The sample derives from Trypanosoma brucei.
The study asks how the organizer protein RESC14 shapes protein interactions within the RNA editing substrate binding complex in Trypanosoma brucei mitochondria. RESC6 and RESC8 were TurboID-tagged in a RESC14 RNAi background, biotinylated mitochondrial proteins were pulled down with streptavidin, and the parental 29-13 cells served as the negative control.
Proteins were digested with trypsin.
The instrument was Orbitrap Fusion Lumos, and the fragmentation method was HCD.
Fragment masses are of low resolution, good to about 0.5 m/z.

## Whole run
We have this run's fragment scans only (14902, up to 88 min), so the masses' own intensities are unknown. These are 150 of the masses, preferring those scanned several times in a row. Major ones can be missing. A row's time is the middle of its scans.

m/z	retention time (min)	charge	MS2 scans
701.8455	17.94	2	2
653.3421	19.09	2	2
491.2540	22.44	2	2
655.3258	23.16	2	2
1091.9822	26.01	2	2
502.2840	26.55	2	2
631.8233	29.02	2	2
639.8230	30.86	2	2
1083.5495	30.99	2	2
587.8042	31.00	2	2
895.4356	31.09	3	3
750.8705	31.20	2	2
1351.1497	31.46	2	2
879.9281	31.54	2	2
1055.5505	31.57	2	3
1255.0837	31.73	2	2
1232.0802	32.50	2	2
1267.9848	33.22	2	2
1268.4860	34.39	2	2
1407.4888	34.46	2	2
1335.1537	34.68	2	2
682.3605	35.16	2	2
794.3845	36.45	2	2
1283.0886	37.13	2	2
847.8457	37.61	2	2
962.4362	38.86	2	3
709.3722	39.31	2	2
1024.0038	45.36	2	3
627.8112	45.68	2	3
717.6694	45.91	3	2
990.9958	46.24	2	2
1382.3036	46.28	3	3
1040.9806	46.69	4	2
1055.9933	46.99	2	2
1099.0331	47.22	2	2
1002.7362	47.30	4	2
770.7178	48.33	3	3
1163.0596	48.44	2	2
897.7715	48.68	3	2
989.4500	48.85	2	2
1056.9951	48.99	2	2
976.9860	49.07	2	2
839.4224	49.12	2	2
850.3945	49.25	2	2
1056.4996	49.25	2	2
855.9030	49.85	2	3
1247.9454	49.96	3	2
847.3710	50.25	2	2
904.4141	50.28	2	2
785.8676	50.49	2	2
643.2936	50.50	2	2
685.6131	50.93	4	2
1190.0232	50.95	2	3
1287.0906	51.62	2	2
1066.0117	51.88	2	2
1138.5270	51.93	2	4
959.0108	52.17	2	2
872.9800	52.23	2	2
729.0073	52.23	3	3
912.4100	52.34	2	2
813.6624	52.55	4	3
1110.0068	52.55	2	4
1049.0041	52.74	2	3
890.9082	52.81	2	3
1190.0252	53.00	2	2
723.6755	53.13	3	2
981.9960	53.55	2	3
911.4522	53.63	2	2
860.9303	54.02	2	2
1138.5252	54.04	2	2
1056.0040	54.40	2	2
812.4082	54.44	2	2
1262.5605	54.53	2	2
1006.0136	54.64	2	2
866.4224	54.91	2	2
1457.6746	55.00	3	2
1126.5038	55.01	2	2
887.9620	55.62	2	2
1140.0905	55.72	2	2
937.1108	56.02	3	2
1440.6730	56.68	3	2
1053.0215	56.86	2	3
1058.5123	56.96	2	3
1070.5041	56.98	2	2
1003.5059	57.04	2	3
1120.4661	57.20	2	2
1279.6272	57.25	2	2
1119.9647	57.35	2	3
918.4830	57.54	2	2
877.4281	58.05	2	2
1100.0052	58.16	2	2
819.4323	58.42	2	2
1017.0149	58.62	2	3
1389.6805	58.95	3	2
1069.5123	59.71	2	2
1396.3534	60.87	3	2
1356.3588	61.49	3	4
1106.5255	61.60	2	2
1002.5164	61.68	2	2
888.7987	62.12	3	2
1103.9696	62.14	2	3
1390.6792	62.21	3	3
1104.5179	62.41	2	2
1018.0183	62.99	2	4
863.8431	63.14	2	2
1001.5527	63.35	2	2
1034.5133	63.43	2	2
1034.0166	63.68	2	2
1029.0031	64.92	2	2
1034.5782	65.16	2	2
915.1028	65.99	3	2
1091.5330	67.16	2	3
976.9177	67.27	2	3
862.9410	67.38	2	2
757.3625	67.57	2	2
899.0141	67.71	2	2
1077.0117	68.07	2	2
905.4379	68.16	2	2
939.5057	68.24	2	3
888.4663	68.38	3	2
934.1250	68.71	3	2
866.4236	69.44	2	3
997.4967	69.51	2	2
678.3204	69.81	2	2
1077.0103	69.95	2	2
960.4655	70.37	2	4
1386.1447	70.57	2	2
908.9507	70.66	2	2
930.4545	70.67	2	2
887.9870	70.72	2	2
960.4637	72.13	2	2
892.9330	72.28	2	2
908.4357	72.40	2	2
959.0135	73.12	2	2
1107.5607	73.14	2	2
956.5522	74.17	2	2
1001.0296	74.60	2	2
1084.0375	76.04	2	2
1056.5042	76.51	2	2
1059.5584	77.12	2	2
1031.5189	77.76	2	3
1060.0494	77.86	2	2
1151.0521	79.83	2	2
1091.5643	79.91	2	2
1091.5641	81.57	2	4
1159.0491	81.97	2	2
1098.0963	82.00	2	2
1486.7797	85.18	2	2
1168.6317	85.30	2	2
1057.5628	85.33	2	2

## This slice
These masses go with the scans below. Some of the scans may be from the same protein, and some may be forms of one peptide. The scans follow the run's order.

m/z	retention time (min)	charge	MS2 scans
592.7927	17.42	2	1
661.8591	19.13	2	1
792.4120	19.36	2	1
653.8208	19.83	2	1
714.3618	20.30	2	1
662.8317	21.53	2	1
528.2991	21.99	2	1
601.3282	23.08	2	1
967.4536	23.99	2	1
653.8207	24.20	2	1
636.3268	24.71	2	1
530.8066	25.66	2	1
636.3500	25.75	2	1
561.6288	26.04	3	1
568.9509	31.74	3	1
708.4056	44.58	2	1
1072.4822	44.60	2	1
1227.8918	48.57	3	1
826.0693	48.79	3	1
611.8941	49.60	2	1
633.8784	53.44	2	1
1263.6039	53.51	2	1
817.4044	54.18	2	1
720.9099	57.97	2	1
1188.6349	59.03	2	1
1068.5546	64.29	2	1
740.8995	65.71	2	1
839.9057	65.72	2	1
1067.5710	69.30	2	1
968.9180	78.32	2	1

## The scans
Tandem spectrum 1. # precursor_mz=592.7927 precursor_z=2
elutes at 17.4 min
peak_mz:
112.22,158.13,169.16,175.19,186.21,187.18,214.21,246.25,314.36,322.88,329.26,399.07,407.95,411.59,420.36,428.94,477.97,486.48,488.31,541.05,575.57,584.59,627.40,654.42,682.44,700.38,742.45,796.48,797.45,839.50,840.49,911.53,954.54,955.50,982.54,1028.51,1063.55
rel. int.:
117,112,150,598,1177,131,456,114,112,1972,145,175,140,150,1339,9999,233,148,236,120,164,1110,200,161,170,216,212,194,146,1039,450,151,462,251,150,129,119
Proposed peptide: NVDPDRQNAR, 0.99
Source protein: Complex 1 LYR protein domain-containing protein (Tb10.61.1790, Q388C0)
Fragment ions: 175.19 [y1]; 186.21 [a2]; 214.21 [b2]; 322.88 [y5++]; 428.94 [y7++]; 488.31 [y4]; 742.45 [y6-NH3]; 839.50 [y7-NH3]; 840.49 [y7-NH3 isotope]; 954.54 [y8-NH3]; 955.50 [y8-NH3 isotope]

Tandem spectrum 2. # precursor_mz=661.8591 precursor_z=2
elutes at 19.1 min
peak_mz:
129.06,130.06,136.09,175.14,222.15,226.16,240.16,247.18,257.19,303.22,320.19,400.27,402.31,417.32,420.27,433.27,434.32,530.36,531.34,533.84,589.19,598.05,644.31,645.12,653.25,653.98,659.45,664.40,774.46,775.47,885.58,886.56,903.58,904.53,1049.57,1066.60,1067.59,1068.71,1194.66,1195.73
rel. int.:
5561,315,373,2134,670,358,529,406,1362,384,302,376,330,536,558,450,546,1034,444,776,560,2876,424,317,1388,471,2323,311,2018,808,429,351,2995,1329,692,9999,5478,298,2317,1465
Proposed peptide: KYKEEVEELR, 0.45; or KYEKEVEELR, 0.30; or other, 0.25
Fragment ions under the best match: 136.09 [imm(Y)]; 175.14 [y1]; 400.27 [y3-NH3]; 402.31 [b3-H2O]; 417.32 [y3]; 420.27 [b3]; 598.05 [y9++]; 774.46 [y6]; 775.47 [y6 isotope]; 885.58 [y7-H2O]; 903.58 [y7]; 904.53 [y7 isotope]; 1194.66 [y9]; 1195.73 [y9 isotope]

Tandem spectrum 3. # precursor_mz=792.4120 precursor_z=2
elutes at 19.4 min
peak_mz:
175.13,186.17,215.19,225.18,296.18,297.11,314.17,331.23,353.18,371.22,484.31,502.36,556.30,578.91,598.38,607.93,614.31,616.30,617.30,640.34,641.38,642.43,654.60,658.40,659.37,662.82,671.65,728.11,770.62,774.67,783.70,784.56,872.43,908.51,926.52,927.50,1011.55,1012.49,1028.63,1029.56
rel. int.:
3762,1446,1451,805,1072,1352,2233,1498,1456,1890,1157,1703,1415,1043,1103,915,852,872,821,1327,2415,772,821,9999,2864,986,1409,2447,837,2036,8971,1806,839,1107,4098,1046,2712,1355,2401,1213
Proposed peptide: EIQGKPTGDPTERR, 0.99
Source protein: NADH dehydrogenase [ubiquinone] 1 alpha subcomplex assembly factor 3 (Tb11.01.1500, Q383V4)
Fragment ions: 175.13 [y1]; 215.19 [a2]; 225.18 [b2-H2O]; 314.17 [y2-NH3]; 331.23 [y2]; 353.18 [b3-H2O]; 371.22 [b3]; 556.30 [b5]; 578.91 [y10++]; 640.34 [y5-H2O]; 641.38 [y5-NH3]; 642.43 [y5-NH3 isotope]; 658.40 [y5]; 659.37 [y5 isotope]; 671.65 [y12++]; 728.11 [y13++]; 783.70 [p-H2O++]; 908.51 [b9-H2O]; 926.52 [b9]; 927.50 [b9 isotope]; 1011.55 [y9-NH3]; 1012.49 [y9-NH3 isotope]; 1028.63 [y9]; 1029.56 [y9 isotope]

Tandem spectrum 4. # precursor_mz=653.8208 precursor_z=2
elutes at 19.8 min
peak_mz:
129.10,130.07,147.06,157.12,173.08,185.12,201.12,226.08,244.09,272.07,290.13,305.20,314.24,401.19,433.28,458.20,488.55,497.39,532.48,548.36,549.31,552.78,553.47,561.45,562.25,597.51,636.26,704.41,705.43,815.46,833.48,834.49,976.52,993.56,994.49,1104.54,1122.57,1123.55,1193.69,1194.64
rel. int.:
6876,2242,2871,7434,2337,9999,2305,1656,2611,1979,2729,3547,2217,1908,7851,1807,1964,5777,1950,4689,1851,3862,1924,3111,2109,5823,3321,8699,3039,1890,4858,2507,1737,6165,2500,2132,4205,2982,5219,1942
Proposed peptide: IAEC[Carbamidomethyl]EGVDKGTK, 0.99
Source protein: Heat shock protein, mitochondrial, putative (Tb11.02.0250, Q386P5)
Fragment ions: 129.10 [y1-H2O]; 147.06 [y1]; 157.12 [a2]; 185.12 [b2]; 305.20 [y3]; 314.24 [b3]; 433.28 [y4]; 497.39 [y9++]; 548.36 [y5]; 549.31 [y5 isotope]; 597.51 [y11++]; 704.41 [y7]; 705.43 [y7 isotope]; 815.46 [y8-H2O]; 833.48 [y8]; 834.49 [y8 isotope]; 976.52 [y9-NH3]; 993.56 [y9]; 994.49 [y9 isotope]; 1104.54 [y10-H2O]; 1122.57 [y10]; 1123.55 [y10 isotope]; 1193.69 [y11]; 1194.64 [y11 isotope]

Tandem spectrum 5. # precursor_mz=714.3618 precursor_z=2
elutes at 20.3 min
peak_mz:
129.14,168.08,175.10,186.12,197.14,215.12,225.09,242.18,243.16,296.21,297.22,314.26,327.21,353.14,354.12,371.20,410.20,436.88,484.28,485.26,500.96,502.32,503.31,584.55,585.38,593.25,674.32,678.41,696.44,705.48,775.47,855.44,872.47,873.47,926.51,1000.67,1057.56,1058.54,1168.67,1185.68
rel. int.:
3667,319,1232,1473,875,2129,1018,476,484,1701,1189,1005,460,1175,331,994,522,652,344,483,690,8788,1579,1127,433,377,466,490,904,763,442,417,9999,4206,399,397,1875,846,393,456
Against scan 3, this peptide measures about 156.10 Da lighter. The peaks in common include scan 3's b3, b9 and y1. Moved by the same mass, divided by the ion's charge: scan 3's y5 to 502.32 (y4 here), y9 to 872.47 (y8 here), y10++ to 500.96 (y9++ here), y12++ to 593.25 (y11++ here).
Proposed peptide: EIQGKPTGDPTER, 0.99
Source protein: NADH dehydrogenase [ubiquinone] 1 alpha subcomplex assembly factor 3 (Tb11.01.1500, Q383V4)
Fragment ions: 175.10 [y1]; 215.12 [a2]; 225.09 [b2-H2O]; 243.16 [b2]; 327.21 [b6++]; 353.14 [b3-H2O]; 371.20 [b3]; 410.20 [b4-H2O]; 436.88 [y8++]; 484.28 [y4-H2O]; 485.26 [y4-NH3]; 500.96 [y9++]; 502.32 [y4]; 503.31 [y4 isotope]; 584.55 [y11-H2O++]; 593.25 [y11++]; 674.32 [y6]; 705.48 [p-H2O++]; 775.47 [y7]; 855.44 [y8-NH3]; 872.47 [y8]; 873.47 [y8 isotope]; 926.51 [b9]; 1000.67 [y9]; 1057.56 [y10]; 1058.54 [y10 isotope]; 1168.67 [y11-NH3]; 1185.68 [y11]

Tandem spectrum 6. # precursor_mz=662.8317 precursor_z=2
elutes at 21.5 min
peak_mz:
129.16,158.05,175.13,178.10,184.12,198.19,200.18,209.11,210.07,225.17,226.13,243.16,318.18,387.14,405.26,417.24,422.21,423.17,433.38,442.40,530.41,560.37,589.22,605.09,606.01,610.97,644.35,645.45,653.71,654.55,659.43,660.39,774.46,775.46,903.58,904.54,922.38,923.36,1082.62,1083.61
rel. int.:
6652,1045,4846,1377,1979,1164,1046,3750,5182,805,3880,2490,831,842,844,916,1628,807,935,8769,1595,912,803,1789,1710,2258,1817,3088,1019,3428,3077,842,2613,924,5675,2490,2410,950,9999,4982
Proposed peptide: QVVDPNEPRDR, 0.50; or AWM[Oxidation]EAFRRNK, 0.05; or other, 0.45
Source protein: Complex 1 LYR protein domain-containing protein (Tb10.61.1790, Q388C0), if the peptide is right
Fragment ions under the best match: 158.05 [y1-NH3]; 175.13 [y1]; 200.18 [a2]; 210.07 [b2-H2O]; 433.38 [y7-H2O++]; 442.40 [y7++ or b4]; 653.71 [p-H2O++]

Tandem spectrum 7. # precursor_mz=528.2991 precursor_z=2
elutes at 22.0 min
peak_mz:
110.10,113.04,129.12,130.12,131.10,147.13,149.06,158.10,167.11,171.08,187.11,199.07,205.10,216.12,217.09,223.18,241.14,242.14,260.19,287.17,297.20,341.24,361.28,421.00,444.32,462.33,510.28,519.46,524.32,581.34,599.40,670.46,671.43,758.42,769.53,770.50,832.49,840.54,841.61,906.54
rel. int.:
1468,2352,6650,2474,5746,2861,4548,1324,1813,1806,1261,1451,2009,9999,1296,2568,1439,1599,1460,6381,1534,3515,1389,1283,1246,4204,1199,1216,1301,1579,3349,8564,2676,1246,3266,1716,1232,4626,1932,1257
Proposed peptide: TNAVAHTTLK, 0.99
Source protein: RNA-editing substrate-binding complex 5 protein domain-containing protein (Tb10.389.1910, Q389F5)
Fragment ions: 110.10 [imm(H)]; 129.12 [y1-H2O]; 147.13 [y1]; 199.07 [b2-NH3]; 216.12 [b2]; 242.14 [y2-H2O]; 260.19 [y2]; 287.17 [b3]; 361.28 [y3]; 421.00 [y8++]; 444.32 [y4-H2O]; 462.33 [y4]; 519.46 [p-H2O++]; 581.34 [y5-H2O]; 599.40 [y5]; 670.46 [y6]; 671.43 [y6 isotope]; 769.53 [y7]; 770.50 [y7 isotope]; 840.54 [y8]; 841.61 [y8 isotope]

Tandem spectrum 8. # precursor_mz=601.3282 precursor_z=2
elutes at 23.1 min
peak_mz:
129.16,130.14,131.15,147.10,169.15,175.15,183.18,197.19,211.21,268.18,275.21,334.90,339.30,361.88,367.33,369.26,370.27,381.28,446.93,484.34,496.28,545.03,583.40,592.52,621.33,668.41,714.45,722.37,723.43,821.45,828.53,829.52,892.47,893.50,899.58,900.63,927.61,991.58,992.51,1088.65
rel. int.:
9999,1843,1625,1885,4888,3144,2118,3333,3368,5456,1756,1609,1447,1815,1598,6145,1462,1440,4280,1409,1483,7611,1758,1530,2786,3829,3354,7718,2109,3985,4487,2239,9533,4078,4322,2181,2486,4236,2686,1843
Proposed peptide: IPVAVTHDGHR, 0.99
Source protein: 40S ribosomal protein S4 (Tb11.02.1085, Q386F2)
Fragment ions: 175.15 [y1]; 183.18 [a2]; 211.21 [b2]; 361.88 [y6++]; 369.26 [y3]; 370.27 [y3 isotope]; 381.28 [b4]; 446.93 [y8++]; 484.34 [y4]; 496.28 [y9++]; 545.03 [y10++]; 592.52 [p-H2O++]; 621.33 [y5]; 722.37 [y6]; 723.43 [y6 isotope]; 821.45 [y7]; 892.47 [y8]; 893.50 [y8 isotope]; 991.58 [y9]; 992.51 [y9 isotope]; 1088.65 [y10]

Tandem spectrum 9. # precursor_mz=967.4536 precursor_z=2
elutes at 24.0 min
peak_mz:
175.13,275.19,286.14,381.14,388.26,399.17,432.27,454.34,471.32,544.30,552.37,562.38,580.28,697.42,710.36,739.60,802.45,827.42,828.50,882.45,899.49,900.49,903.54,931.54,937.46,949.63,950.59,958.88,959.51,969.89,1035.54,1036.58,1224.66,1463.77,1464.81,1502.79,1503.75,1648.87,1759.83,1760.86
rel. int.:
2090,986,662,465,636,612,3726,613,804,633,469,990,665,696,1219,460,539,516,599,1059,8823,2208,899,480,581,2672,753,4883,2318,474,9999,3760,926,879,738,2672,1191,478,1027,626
Proposed peptide: REGKPESDPVEYDQER, 0.90
Source protein: NADH dehydrogenase [ubiquinone] 1 alpha subcomplex assembly factor 3 (Tb11.01.1500, Q383V4)
Fragment ions: 175.13 [y1]; 432.27 [y3]; 454.34 [b4-NH3]; 471.32 [b4]; 697.42 [b6]; 710.36 [y5]; 882.45 [b8-NH3]; 899.49 [b8]; 900.49 [b8 isotope]; 958.88 [p-H2O++]; 1035.54 [y8]; 1036.58 [y8 isotope]; 1224.66 [b11]; 1463.77 [y12]; 1464.81 [y12 isotope]; 1502.79 [b13]; 1503.75 [b13 isotope]; 1648.87 [y14]; 1759.83 [b15]

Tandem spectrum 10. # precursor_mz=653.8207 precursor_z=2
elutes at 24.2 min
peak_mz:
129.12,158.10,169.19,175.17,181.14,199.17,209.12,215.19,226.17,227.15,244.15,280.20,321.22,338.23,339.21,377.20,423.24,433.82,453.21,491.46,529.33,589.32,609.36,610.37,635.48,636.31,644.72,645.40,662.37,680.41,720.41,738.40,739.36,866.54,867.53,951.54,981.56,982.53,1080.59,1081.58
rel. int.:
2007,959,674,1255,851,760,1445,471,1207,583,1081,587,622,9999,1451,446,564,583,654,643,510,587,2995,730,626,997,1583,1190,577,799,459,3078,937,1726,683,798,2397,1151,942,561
Proposed peptide: EPVDKEGVDYR, 0.99
Source protein: Complex 1 LYR protein domain-containing protein (Tb10.61.1790, Q388C0)
Fragment ions: 158.10 [y1-NH3]; 175.17 [y1]; 199.17 [a2]; 209.12 [b2-H2O]; 227.15 [b2]; 321.22 [y2-NH3]; 338.23 [y2]; 423.24 [b4-H2O]; 433.82 [y7++]; 453.21 [y3]; 491.46 [y8++]; 589.32 [y10++]; 609.36 [y5]; 610.37 [y5 isotope]; 644.72 [p-H2O++]; 680.41 [b6-H2O]; 720.41 [y6-H2O]; 738.40 [y6]; 739.36 [y6 isotope]; 866.54 [y7]; 867.53 [y7 isotope]; 951.54 [b9-H2O]; 981.56 [y8]; 982.53 [y8 isotope]; 1080.59 [y9]; 1081.58 [y9 isotope]

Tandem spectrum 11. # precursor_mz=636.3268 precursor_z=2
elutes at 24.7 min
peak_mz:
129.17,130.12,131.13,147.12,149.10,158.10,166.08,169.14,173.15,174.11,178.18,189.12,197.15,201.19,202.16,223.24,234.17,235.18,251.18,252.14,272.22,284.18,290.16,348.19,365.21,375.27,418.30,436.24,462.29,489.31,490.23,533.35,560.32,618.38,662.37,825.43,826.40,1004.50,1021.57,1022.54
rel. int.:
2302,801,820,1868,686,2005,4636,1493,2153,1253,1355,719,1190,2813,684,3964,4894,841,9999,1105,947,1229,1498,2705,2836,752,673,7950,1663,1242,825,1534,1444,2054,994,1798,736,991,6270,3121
Proposed peptide: LHPVYEASNNK, 0.99
Source protein: RNA editing complex protein MP63 (Tb10.6k15.2310, Q38AE3)
Fragment ions: 129.17 [y1-H2O]; 147.12 [y1]; 223.24 [a2]; 251.18 [b2]; 348.19 [b3]; 375.27 [y3]; 462.29 [y4]; 533.35 [y5]; 662.37 [y6]; 825.43 [y7]; 826.40 [y7 isotope]; 1004.50 [y9-NH3]; 1021.57 [y9]; 1022.54 [y9 isotope]

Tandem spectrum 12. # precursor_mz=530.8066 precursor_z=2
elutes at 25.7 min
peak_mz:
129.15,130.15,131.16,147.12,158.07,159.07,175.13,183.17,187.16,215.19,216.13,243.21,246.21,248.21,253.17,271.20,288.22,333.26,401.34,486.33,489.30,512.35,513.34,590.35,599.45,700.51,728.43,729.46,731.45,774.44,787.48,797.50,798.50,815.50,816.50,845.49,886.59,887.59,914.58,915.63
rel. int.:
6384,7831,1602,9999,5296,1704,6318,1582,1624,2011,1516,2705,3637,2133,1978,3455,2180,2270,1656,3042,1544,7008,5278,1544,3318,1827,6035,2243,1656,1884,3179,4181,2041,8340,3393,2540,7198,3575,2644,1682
Proposed peptide: LRSEIESVK, 0.99
Fragment ions: 129.15 [y1-H2O]; 130.15 [y1-NH3]; 147.12 [y1]; 246.21 [y2]; 253.17 [b2-NH3]; 288.22 [y5++]; 333.26 [y3]; 486.33 [b4]; 599.45 [b5]; 728.43 [b6]; 729.46 [b6 isotope]; 774.44 [y7-NH3]; 797.50 [b7-H2O]; 798.50 [b7-H2O isotope]; 815.50 [b7]; 816.50 [b7 isotope]; 914.58 [b8]; 915.63 [b8 isotope]

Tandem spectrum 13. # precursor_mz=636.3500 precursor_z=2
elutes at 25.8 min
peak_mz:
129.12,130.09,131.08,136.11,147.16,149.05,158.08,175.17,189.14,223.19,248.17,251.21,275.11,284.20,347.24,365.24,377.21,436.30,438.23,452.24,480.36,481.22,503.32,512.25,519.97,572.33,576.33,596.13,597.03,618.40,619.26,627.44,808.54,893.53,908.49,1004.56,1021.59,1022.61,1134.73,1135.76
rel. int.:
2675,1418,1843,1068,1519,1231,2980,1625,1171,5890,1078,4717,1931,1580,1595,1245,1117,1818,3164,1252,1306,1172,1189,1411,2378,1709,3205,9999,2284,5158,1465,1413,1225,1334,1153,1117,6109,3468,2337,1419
Proposed peptide: HLNVEYVNRK, 0.99
Source protein: Pentacotripeptide-repeat region of PRORP domain-containing protein (Tb03.5L5.360, Q580V1)
Fragment ions: 129.12 [y1-H2O]; 136.11 [imm(Y)]; 147.16 [y1]; 223.19 [a2]; 251.21 [b2]; 347.24 [b3-H2O]; 365.24 [b3]; 436.30 [a4]; 576.33 [b5-NH3]; 627.44 [p-H2O++]; 808.54 [y6]; 1004.56 [y8-NH3]; 1021.59 [y8]; 1022.61 [y8 isotope]; 1134.73 [y9]; 1135.76 [y9 isotope]

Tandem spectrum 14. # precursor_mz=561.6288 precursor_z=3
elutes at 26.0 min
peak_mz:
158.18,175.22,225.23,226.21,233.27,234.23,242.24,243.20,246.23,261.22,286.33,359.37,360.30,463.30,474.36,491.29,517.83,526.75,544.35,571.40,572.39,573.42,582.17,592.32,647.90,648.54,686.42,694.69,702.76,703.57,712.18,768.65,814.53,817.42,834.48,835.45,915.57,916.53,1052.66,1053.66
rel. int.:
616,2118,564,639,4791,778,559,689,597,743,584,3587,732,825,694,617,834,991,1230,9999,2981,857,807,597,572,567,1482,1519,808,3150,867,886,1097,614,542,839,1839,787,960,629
Proposed peptide: FLQNQHTKDPDAIR, 0.99
Source protein: Complex 1 LYR protein domain-containing protein (Tb10.61.1790, Q388C0)
Fragment ions: 158.18 [y1-NH3]; 175.22 [y1]; 233.27 [a2]; 243.20 [b2-H2O]; 261.22 [b2]; 286.33 [y5++]; 359.37 [y3]; 360.30 [y3 isotope]; 474.36 [y4]; 517.83 [y9-H2O++]; 526.75 [y9++]; 571.40 [y5]; 572.39 [y5 isotope]; 647.90 [y11++]; 686.42 [y6]; 712.18 [y12++]; 768.65 [y13++]; 814.53 [y7]; 915.57 [y8]; 916.53 [y8 isotope]; 1052.66 [y9]; 1053.66 [y9 isotope]

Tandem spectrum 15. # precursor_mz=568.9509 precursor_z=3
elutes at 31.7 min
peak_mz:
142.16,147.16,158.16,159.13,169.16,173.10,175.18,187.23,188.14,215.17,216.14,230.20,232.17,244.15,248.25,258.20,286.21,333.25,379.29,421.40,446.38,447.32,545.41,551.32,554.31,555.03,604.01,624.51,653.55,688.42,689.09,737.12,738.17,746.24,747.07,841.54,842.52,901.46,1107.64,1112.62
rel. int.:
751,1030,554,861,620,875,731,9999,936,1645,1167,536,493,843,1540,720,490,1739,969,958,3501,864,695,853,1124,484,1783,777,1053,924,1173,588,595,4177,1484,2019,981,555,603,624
Proposed peptide: no peptide assigned

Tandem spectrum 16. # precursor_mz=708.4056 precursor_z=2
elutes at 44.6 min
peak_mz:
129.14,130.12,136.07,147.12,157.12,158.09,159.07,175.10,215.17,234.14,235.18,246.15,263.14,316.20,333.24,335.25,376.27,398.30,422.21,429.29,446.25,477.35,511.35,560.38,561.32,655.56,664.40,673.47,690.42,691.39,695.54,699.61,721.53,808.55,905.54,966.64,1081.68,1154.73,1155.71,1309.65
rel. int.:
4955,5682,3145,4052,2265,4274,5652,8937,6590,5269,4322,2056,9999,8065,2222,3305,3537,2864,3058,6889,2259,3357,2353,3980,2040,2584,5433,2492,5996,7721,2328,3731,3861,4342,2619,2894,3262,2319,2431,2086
Proposed peptide: IAGRIPISWSTSK, 0.99
Source protein: Complex 1 LYR protein domain-containing protein (Tb10.61.1790, Q388C0)
Fragment ions: 129.14 [y1-H2O]; 130.12 [y1-NH3]; 147.12 [y1]; 157.12 [a2]; 159.07 [imm(W)]; 234.14 [y2]; 335.25 [y3]; 398.30 [b4]; 422.21 [y4]; 511.35 [b5]; 695.54 [y6]; 699.61 [p-H2O++]; 721.53 [b7]; 808.55 [y7 or b8]; 905.54 [y8]; 966.64 [a9]; 1081.68 [b10]; 1154.73 [a11]

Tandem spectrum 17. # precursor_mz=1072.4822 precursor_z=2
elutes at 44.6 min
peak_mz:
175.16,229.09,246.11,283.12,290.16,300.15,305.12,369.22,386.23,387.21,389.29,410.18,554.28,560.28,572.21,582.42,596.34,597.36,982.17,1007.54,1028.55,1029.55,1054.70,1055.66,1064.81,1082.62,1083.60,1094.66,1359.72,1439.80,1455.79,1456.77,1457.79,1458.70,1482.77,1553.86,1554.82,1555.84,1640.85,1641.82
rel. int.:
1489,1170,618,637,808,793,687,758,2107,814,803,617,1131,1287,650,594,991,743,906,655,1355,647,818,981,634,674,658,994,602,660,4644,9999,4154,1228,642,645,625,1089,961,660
Proposed peptide: NGGAC[Carbamidomethyl]EVPFEENNEPIPNR via the M+1 peak, 0.65; or NGGAC[Carbamidomethyl]EVPFEENNEPIPN[Deamidated]R, 0.10; or NGGAC[Carbamidomethyl]EVPFEENN[Deamidated]EPIPNR, 0.10; or NGGAC[Carbamidomethyl]EVPFEEN[Deamidated]NEPIPNR, 0.05
Source protein: Aquaglyceroporin-1 (AQP1, Q6ZXT4)
Fragment ions under the best match: 175.16 [y1]; 229.09 [b3]; 283.12 [b4-NH3]; 300.15 [b4]; 369.22 [y3-NH3]; 386.23 [y3]; 572.21 [b6-NH3]; 596.34 [y5]; 1082.62 [y9]; 1455.79 [y12]

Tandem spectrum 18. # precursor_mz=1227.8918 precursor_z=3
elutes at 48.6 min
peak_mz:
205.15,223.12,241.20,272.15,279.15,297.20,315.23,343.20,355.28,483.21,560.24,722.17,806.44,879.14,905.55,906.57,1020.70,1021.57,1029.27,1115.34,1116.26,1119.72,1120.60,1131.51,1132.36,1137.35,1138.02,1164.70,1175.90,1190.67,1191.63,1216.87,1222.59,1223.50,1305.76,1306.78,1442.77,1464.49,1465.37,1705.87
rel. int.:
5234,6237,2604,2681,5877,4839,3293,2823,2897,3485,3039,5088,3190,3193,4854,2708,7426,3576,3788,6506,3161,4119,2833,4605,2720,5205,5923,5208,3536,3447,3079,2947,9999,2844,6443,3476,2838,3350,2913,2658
Proposed peptide: SANPQEKNENELVGDNADNEAHDAVDVNYWAPR, 0.90
Source protein: Aquaglyceroporin-1 (AQP1, Q6ZXT4)
Fragment ions: 272.15 [y2]; 343.20 [y3]; 722.17 [y12++]; 806.44 [y6]; 879.14 [y15++]; 905.55 [y7]; 906.57 [y7 isotope]; 1020.70 [b19++ or y8]; 1029.27 [y18++]; 1115.34 [y20++]; 1119.72 [y9]; 1137.35 [y30+++]; 1164.70 [y21++]; 1190.67 [y10]; 1191.63 [y10 isotope]; 1305.76 [y11]; 1306.78 [y11 isotope]; 1442.77 [y12]; 1464.49 [y26++]

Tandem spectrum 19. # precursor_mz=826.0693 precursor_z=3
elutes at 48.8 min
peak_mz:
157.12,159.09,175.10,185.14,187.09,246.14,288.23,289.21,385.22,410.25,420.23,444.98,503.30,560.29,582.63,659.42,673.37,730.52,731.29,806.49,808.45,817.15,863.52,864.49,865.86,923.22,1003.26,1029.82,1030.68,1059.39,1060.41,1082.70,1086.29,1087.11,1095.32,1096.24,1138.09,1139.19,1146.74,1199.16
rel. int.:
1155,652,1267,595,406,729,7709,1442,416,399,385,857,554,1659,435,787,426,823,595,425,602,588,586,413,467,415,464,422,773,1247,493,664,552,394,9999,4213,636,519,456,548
Proposed peptide: ALSETIDDISREEEEREADIR, 0.90
Source protein: Uncharacterized protein (Tb09.211.3000, Q38DK6)
Fragment ions: 157.12 [a2 or y1-H2O]; 175.10 [y1]; 185.14 [b2]; 288.23 [y2]; 385.22 [y3-H2O]; 444.98 [y7++]; 730.52 [b13++ or b7]; 1095.32 [b19++]

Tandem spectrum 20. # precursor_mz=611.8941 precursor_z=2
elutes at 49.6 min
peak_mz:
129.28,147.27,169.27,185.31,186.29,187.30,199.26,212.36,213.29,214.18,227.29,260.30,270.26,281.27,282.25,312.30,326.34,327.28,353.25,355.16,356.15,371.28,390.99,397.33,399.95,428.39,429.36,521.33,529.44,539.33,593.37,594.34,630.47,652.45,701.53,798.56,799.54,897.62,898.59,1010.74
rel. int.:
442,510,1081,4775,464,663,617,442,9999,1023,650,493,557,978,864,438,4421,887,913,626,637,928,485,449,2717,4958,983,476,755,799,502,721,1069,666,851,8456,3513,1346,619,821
Proposed peptide: VLIVPATTPAIK, 0.99
Source protein: FAD-binding domain-containing protein (Tb08.10K10.850, Q57YQ3)
Fragment ions: 129.28 [y1-H2O]; 147.27 [y1]; 185.31 [a2]; 213.29 [b2]; 260.30 [y2]; 326.34 [b3]; 390.99 [y8-H2O++]; 397.33 [a4]; 399.95 [y8++]; 428.39 [y4]; 429.36 [y4 isotope]; 529.44 [y5]; 593.37 [b6]; 630.47 [y6]; 701.53 [y7]; 798.56 [y8]; 799.54 [y8 isotope]; 897.62 [y9]; 898.59 [y9 isotope]; 1010.74 [y10]

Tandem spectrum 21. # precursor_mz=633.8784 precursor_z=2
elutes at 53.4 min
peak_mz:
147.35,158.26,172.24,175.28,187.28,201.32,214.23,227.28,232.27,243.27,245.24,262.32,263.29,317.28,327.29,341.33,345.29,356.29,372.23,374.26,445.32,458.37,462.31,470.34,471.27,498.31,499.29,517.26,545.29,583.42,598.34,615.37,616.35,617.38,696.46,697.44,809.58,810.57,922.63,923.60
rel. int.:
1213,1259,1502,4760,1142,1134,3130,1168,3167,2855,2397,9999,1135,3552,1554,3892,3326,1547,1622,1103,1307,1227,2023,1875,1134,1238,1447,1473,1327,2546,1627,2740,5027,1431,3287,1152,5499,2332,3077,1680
Proposed peptide: SSGLILLLEHGK, 0.99
Source protein: Methyltransferase type 11 domain-containing protein (Tb09.211.4740, Q38D36)
Fragment ions: 147.35 [y1]; 175.28 [b2]; 187.28 [y2-NH3]; 214.23 [b3-H2O]; 232.27 [b3]; 317.28 [a4]; 327.29 [b4-H2O]; 341.33 [y3]; 345.29 [b4]; 458.37 [b5]; 470.34 [y4]; 583.42 [y5]; 696.46 [y6]; 697.44 [y6 isotope]; 809.58 [y7]; 810.57 [y7 isotope]; 922.63 [y8]; 923.60 [y8 isotope]

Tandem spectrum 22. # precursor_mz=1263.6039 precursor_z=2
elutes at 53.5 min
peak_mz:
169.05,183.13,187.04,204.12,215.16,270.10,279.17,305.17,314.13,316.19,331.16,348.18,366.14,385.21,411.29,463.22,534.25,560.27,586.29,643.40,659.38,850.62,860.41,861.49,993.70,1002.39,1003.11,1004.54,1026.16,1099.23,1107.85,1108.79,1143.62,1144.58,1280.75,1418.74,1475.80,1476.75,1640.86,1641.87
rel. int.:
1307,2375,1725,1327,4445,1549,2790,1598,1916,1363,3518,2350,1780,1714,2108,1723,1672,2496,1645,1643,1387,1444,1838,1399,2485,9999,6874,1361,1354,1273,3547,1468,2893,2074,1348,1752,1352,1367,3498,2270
Proposed peptide: DVVPLPPFEDHHPDFSYASATGK, 0.90
Source protein: Complex 1 LYR protein domain-containing protein (Tb10.61.1790, Q388C0)
Fragment ions: 187.04 [a2 or y2-NH3]; 204.12 [y2]; 215.16 [b2]; 305.17 [y3]; 314.13 [b3]; 411.29 [b4]; 463.22 [y5]; 534.25 [y6]; 1002.39 [y18++]; 1143.62 [y11]; 1144.58 [y11 isotope]; 1280.75 [y12]

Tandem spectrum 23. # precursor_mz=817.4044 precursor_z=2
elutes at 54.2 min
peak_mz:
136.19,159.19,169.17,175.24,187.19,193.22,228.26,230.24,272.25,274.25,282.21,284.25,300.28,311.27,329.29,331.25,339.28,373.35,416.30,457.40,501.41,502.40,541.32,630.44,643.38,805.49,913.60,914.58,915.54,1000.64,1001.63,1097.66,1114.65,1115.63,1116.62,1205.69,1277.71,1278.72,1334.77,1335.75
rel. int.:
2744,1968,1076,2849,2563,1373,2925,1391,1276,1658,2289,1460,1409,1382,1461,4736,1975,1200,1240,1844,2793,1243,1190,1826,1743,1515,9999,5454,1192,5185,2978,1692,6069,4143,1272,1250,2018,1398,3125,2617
Proposed peptide: EGLGYNSPWEQVVR, 0.99
Source protein: Uncharacterized protein (Tb10.70.3150, Q38BI7)
Fragment ions: 136.19 [imm(Y)]; 169.17 [b2-H2O]; 175.24 [y1]; 187.19 [b2]; 272.25 [a3]; 274.25 [y2]; 282.21 [b3-H2O]; 300.28 [b3]; 329.29 [a4]; 339.28 [b4-H2O]; 373.35 [y3]; 457.40 [y7++]; 501.41 [y4]; 630.44 [y5]; 913.60 [y7]; 914.58 [y7 isotope]; 1000.64 [y8]; 1001.63 [y8 isotope]; 1097.66 [y9-NH3]; 1114.65 [y9]; 1115.63 [y9 isotope]; 1277.71 [y10]; 1278.72 [y10 isotope]; 1334.77 [y11]; 1335.75 [y11 isotope]

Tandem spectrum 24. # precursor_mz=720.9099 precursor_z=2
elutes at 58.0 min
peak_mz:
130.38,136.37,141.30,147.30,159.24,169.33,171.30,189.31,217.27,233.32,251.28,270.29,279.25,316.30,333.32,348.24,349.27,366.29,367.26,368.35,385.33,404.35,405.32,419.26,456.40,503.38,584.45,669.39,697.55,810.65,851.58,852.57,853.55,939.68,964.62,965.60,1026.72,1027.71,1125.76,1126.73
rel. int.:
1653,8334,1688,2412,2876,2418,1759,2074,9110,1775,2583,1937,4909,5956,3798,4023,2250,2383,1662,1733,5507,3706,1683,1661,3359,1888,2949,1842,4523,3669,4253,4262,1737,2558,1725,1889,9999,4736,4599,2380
Proposed peptide: SEVVSEILQAPLR, 0.99
Source protein: Dynamin-type G domain-containing protein (Tb07.22O10.400, Q57XN3)
Fragment ions: 189.31 [a2]; 217.27 [b2]; 270.29 [y2-H2O]; 316.30 [b3]; 368.35 [y3-NH3]; 385.33 [y3]; 456.40 [y4]; 584.45 [y5]; 697.55 [y6]; 810.65 [y7]; 939.68 [y8]; 1026.72 [y9]; 1027.71 [y9 isotope]; 1125.76 [y10]; 1126.73 [y10 isotope]

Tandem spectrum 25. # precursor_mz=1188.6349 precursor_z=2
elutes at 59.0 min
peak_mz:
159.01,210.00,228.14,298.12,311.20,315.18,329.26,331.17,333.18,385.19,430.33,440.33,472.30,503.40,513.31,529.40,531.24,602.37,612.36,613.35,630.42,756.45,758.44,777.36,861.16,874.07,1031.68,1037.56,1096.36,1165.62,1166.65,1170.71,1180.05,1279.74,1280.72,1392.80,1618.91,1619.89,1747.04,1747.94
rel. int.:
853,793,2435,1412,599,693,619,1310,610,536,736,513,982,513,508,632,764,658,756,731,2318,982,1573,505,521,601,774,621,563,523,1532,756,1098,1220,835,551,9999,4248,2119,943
Proposed peptide: WKDTVKPEILEFLNSSSVAGR, 0.99
Source protein: Dynamin-type G domain-containing protein (Tb07.22O10.400, Q57XN3)
Fragment ions: 298.12 [b2-NH3]; 315.18 [b2]; 385.19 [y4-NH3]; 430.33 [b3]; 472.30 [y5-NH3]; 503.40 [a4]; 513.31 [b4-H2O]; 531.24 [b4]; 602.37 [a5]; 612.36 [b5-H2O]; 630.42 [b5]; 758.44 [b6]; 777.36 [y8]; 874.07 [y16++]; 1031.68 [y19++]; 1037.56 [y10]; 1166.65 [y11]; 1279.74 [y12]; 1280.72 [y12 isotope]; 1392.80 [y13]; 1618.91 [y15]; 1619.89 [y15 isotope]; 1747.04 [y16]; 1747.94 [y16 isotope]

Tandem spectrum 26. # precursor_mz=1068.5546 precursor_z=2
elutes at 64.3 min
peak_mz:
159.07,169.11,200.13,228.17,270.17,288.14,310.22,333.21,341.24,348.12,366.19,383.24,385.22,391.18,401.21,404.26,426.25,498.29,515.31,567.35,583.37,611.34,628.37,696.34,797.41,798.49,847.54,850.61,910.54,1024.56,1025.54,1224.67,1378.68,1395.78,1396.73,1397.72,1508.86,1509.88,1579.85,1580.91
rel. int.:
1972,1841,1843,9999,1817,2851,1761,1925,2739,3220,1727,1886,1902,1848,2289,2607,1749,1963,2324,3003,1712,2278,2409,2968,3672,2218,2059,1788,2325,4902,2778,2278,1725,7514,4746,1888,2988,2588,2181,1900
Proposed peptide: INLSEALGNSINLTEEQYK, 0.99
Source protein: Hydroxymethylglutaryl-CoA synthase (Tb08.11J15.640, Q57YL2)
Fragment ions: 200.13 [a2]; 228.17 [b2]; 310.22 [y2]; 341.24 [b3]; 567.35 [y4]; 611.34 [b6-NH3]; 628.37 [b6]; 696.34 [y5]; 797.41 [y6]; 798.49 [b8]; 910.54 [y7]; 1024.56 [y8]; 1025.54 [y8 isotope]; 1224.67 [y10]; 1378.68 [y12-NH3]; 1395.78 [y12]; 1396.73 [y12 isotope]; 1508.86 [y13]; 1509.88 [y13 isotope]; 1579.85 [y14]; 1580.91 [y14 isotope]

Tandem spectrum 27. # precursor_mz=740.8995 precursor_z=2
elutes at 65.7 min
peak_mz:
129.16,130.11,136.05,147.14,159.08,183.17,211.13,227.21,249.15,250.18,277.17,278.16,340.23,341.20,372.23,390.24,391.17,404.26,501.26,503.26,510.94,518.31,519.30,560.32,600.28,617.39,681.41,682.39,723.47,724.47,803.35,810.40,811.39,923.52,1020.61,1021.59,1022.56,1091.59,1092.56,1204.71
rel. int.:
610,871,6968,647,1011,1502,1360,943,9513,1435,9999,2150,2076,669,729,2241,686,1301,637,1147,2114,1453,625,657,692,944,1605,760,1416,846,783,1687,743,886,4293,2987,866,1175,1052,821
Proposed peptide: YLLAPLEYNWAK, 0.99
Source protein: Complex 1 LYR protein domain-containing protein (Tb10.61.1790, Q388C0)
Fragment ions: 129.16 [y1-H2O]; 130.11 [y1-NH3]; 147.14 [y1]; 159.08 [imm(W)]; 249.15 [a2]; 277.17 [b2]; 372.23 [b3-H2O]; 390.24 [b3]; 391.17 [b3 isotope]; 404.26 [y3]; 501.26 [y4-NH3]; 510.94 [y8++]; 518.31 [y4]; 519.30 [y4 isotope]; 681.41 [y5]; 682.39 [y5 isotope]; 810.40 [y6]; 811.39 [y6 isotope]; 923.52 [y7]; 1020.61 [y8]; 1021.59 [y8 isotope]; 1091.59 [y9]; 1204.71 [y10]

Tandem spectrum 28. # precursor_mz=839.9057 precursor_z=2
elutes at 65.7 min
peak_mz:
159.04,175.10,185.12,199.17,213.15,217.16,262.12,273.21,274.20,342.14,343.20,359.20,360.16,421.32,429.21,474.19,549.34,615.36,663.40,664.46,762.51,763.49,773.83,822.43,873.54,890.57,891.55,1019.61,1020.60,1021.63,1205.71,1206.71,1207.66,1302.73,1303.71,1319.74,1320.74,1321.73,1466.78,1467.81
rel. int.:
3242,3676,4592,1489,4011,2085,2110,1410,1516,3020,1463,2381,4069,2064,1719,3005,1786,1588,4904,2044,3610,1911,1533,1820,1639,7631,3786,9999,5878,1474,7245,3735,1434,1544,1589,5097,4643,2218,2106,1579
Proposed peptide: DPFNWEQVNQFVR, 0.99
Source protein: Uncharacterized protein (Tb10.406.0630, Q389U7)
Fragment ions: 159.04 [imm(W)]; 175.10 [y1]; 185.12 [a2]; 213.15 [b2]; 274.20 [y2]; 342.14 [b3-H2O]; 360.16 [b3]; 421.32 [y3]; 474.19 [b4]; 549.34 [y4]; 663.40 [y5]; 664.46 [y5 isotope]; 762.51 [y6]; 763.49 [y6 isotope]; 873.54 [y7-NH3]; 890.57 [y7]; 891.55 [y7 isotope]; 1019.61 [y8]; 1020.60 [y8 isotope]; 1205.71 [y9]; 1206.71 [y9 isotope]; 1302.73 [y10-NH3]; 1303.71 [y10-NH3 isotope]; 1319.74 [y10]; 1320.74 [y10 isotope]; 1466.78 [y11]; 1467.81 [y11 isotope]

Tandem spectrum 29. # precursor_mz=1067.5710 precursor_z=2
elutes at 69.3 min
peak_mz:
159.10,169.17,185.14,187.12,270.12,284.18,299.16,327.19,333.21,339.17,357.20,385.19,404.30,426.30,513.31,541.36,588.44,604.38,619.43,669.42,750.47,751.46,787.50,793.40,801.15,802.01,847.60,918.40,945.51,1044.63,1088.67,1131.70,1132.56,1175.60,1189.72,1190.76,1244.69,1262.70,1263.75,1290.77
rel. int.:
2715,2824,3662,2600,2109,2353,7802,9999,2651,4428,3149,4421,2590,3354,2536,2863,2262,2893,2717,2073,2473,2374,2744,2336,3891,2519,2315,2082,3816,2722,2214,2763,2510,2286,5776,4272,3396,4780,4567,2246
Proposed peptide: YYVSPVVHVSMPTGTLAVIT, 0.90
Source protein: RNA editing complex protein MP63 (Tb10.6k15.2310, Q38AE3)
Fragment ions: 299.16 [a2]; 327.19 [b2]; 426.30 [b3]; 513.31 [b4]; 945.51 [b8]; 1044.63 [b9]; 1131.70 [b10]; 1132.56 [b10 isotope]; 1189.72 [y12]; 1190.76 [y12 isotope]; 1244.69 [b11-H2O]; 1262.70 [b11]; 1263.75 [b11 isotope]

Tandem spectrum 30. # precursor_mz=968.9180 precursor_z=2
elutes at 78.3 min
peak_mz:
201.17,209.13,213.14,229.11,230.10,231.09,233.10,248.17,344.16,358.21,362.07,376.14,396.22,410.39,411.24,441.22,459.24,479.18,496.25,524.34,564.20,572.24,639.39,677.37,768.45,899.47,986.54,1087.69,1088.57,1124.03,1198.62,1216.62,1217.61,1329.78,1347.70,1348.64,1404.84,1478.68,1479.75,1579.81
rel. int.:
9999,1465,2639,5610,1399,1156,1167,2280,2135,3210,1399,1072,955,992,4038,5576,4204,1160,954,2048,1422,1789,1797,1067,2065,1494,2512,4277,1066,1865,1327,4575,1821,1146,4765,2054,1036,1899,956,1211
Proposed peptide: DIETMMETSMEDLYTK, 0.99
Source protein: Complex 1 LYR protein domain-containing protein (Tb10.61.1790, Q388C0)
Fragment ions: 201.17 [a2]; 229.11 [b2]; 248.17 [y2]; 358.21 [b3]; 411.24 [y3]; 441.22 [b4-H2O]; 459.24 [b4]; 524.34 [y4]; 572.24 [b5-H2O]; 639.39 [y5]; 768.45 [y6]; 899.47 [y7]; 986.54 [y8]; 1087.69 [y9]; 1088.57 [y9 isotope]; 1198.62 [y10-H2O]; 1216.62 [y10]; 1217.61 [y10 isotope]; 1347.70 [y11]; 1348.64 [y11 isotope]; 1478.68 [y12]; 1479.75 [y12 isotope]; 1579.81 [y13]

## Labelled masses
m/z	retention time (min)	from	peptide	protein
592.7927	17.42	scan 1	NVDPDRQNAR	Complex 1 LYR protein domain-containing protein (Q388C0)
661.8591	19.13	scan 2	KYKEEVEELR (only a guess)	-
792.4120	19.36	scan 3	EIQGKPTGDPTERR	NADH dehydrogenase [ubiquinone] 1 alpha subcomplex assembly factor 3 (Q383V4)
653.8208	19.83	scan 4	IAEC[Carbamidomethyl]EGVDKGTK	Heat shock protein, mitochondrial, putative (Q386P5)
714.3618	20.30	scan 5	EIQGKPTGDPTER	NADH dehydrogenase [ubiquinone] 1 alpha subcomplex assembly factor 3 (Q383V4)
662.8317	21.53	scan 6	QVVDPNEPRDR (uncertain)	Complex 1 LYR protein domain-containing protein (Q388C0), if the peptide is right
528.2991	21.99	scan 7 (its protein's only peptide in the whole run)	TNAVAHTTLK	RNA-editing substrate-binding complex 5 protein domain-containing protein (Q389F5) (rests on one peptide)
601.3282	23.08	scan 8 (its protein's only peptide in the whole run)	IPVAVTHDGHR	40S ribosomal protein S4 (Q386F2) (rests on one peptide)
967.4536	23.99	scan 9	REGKPESDPVEYDQER	NADH dehydrogenase [ubiquinone] 1 alpha subcomplex assembly factor 3 (Q383V4)
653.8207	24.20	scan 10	EPVDKEGVDYR	Complex 1 LYR protein domain-containing protein (Q388C0)
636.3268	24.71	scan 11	LHPVYEASNNK	RNA editing complex protein MP63 (Q38AE3)
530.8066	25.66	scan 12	LRSEIESVK	-
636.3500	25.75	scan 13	HLNVEYVNRK	Tb03.5L5.360
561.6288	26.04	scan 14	FLQNQHTKDPDAIR	Complex 1 LYR protein domain-containing protein (Q388C0)
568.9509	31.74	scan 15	unassigned	-
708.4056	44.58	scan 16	IAGRIPISWSTSK	Complex 1 LYR protein domain-containing protein (Q388C0)
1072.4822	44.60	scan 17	NGGAC[Carbamidomethyl]EVPFEENNEPIPNR via the M+1 peak (modification uncertain)	AQP1
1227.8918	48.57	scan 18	SANPQEKNENELVGDNADNEAHDAVDVNYWAPR	AQP1
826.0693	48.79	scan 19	ALSETIDDISREEEEREADIR	Uncharacterized protein (Q38DK6)
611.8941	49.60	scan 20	VLIVPATTPAIK	Tb08.10K10.850
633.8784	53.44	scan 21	SSGLILLLEHGK	Methyltransferase type 11 domain-containing protein (Q38D36)
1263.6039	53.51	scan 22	DVVPLPPFEDHHPDFSYASATGK	Complex 1 LYR protein domain-containing protein (Q388C0)
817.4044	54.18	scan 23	EGLGYNSPWEQVVR	Uncharacterized protein (Q38BI7)
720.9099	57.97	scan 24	SEVVSEILQAPLR	Tb07.22O10.400
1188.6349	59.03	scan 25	WKDTVKPEILEFLNSSSVAGR	Tb07.22O10.400
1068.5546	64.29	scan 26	INLSEALGNSINLTEEQYK	Tb08.11J15.640
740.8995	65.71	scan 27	YLLAPLEYNWAK	Complex 1 LYR protein domain-containing protein (Q388C0)
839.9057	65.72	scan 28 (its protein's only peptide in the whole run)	DPFNWEQVNQFVR	Uncharacterized protein (Q389U7) (rests on one peptide)
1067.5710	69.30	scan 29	YYVSPVVHVSMPTGTLAVIT	RNA editing complex protein MP63 (Q38AE3)
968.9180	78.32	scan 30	DIETMMETSMEDLYTK	Complex 1 LYR protein domain-containing protein (Q388C0)

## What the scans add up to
- Scans 1, 10, 14, 16, 22, 27 and 30: 7 peptides of Complex 1 LYR protein domain-containing protein (Tb10.61.1790, Q388C0). These scans cover residues 140-173, 229-242, 324-336, 363-372, 403-418 and 487-498 of its 713 residues. Scan 6 may belong here too.
- Scans 3, 5 and 9: 3 peptides of NADH dehydrogenase [ubiquinone] 1 alpha subcomplex assembly factor 3 (Tb11.01.1500, Q383V4). These scans cover residues 489-502 and 573-588 of its 629 residues.
- Scans 11 and 29: 2 peptides of RNA editing complex protein MP63 (Tb10.6k15.2310, Q38AE3). These scans cover residues 557-587 of its 587 residues.
- Scans 17 and 18: 2 peptides of Aquaglyceroporin-1 (AQP1, Q6ZXT4). These scans cover residues 24-75 of its 321 residues.
- Scans 24 and 25: 2 peptides of Dynamin-type G domain-containing protein (Tb07.22O10.400, Q57XN3). These scans cover residues 397-409 and 524-544 of its 600 residues.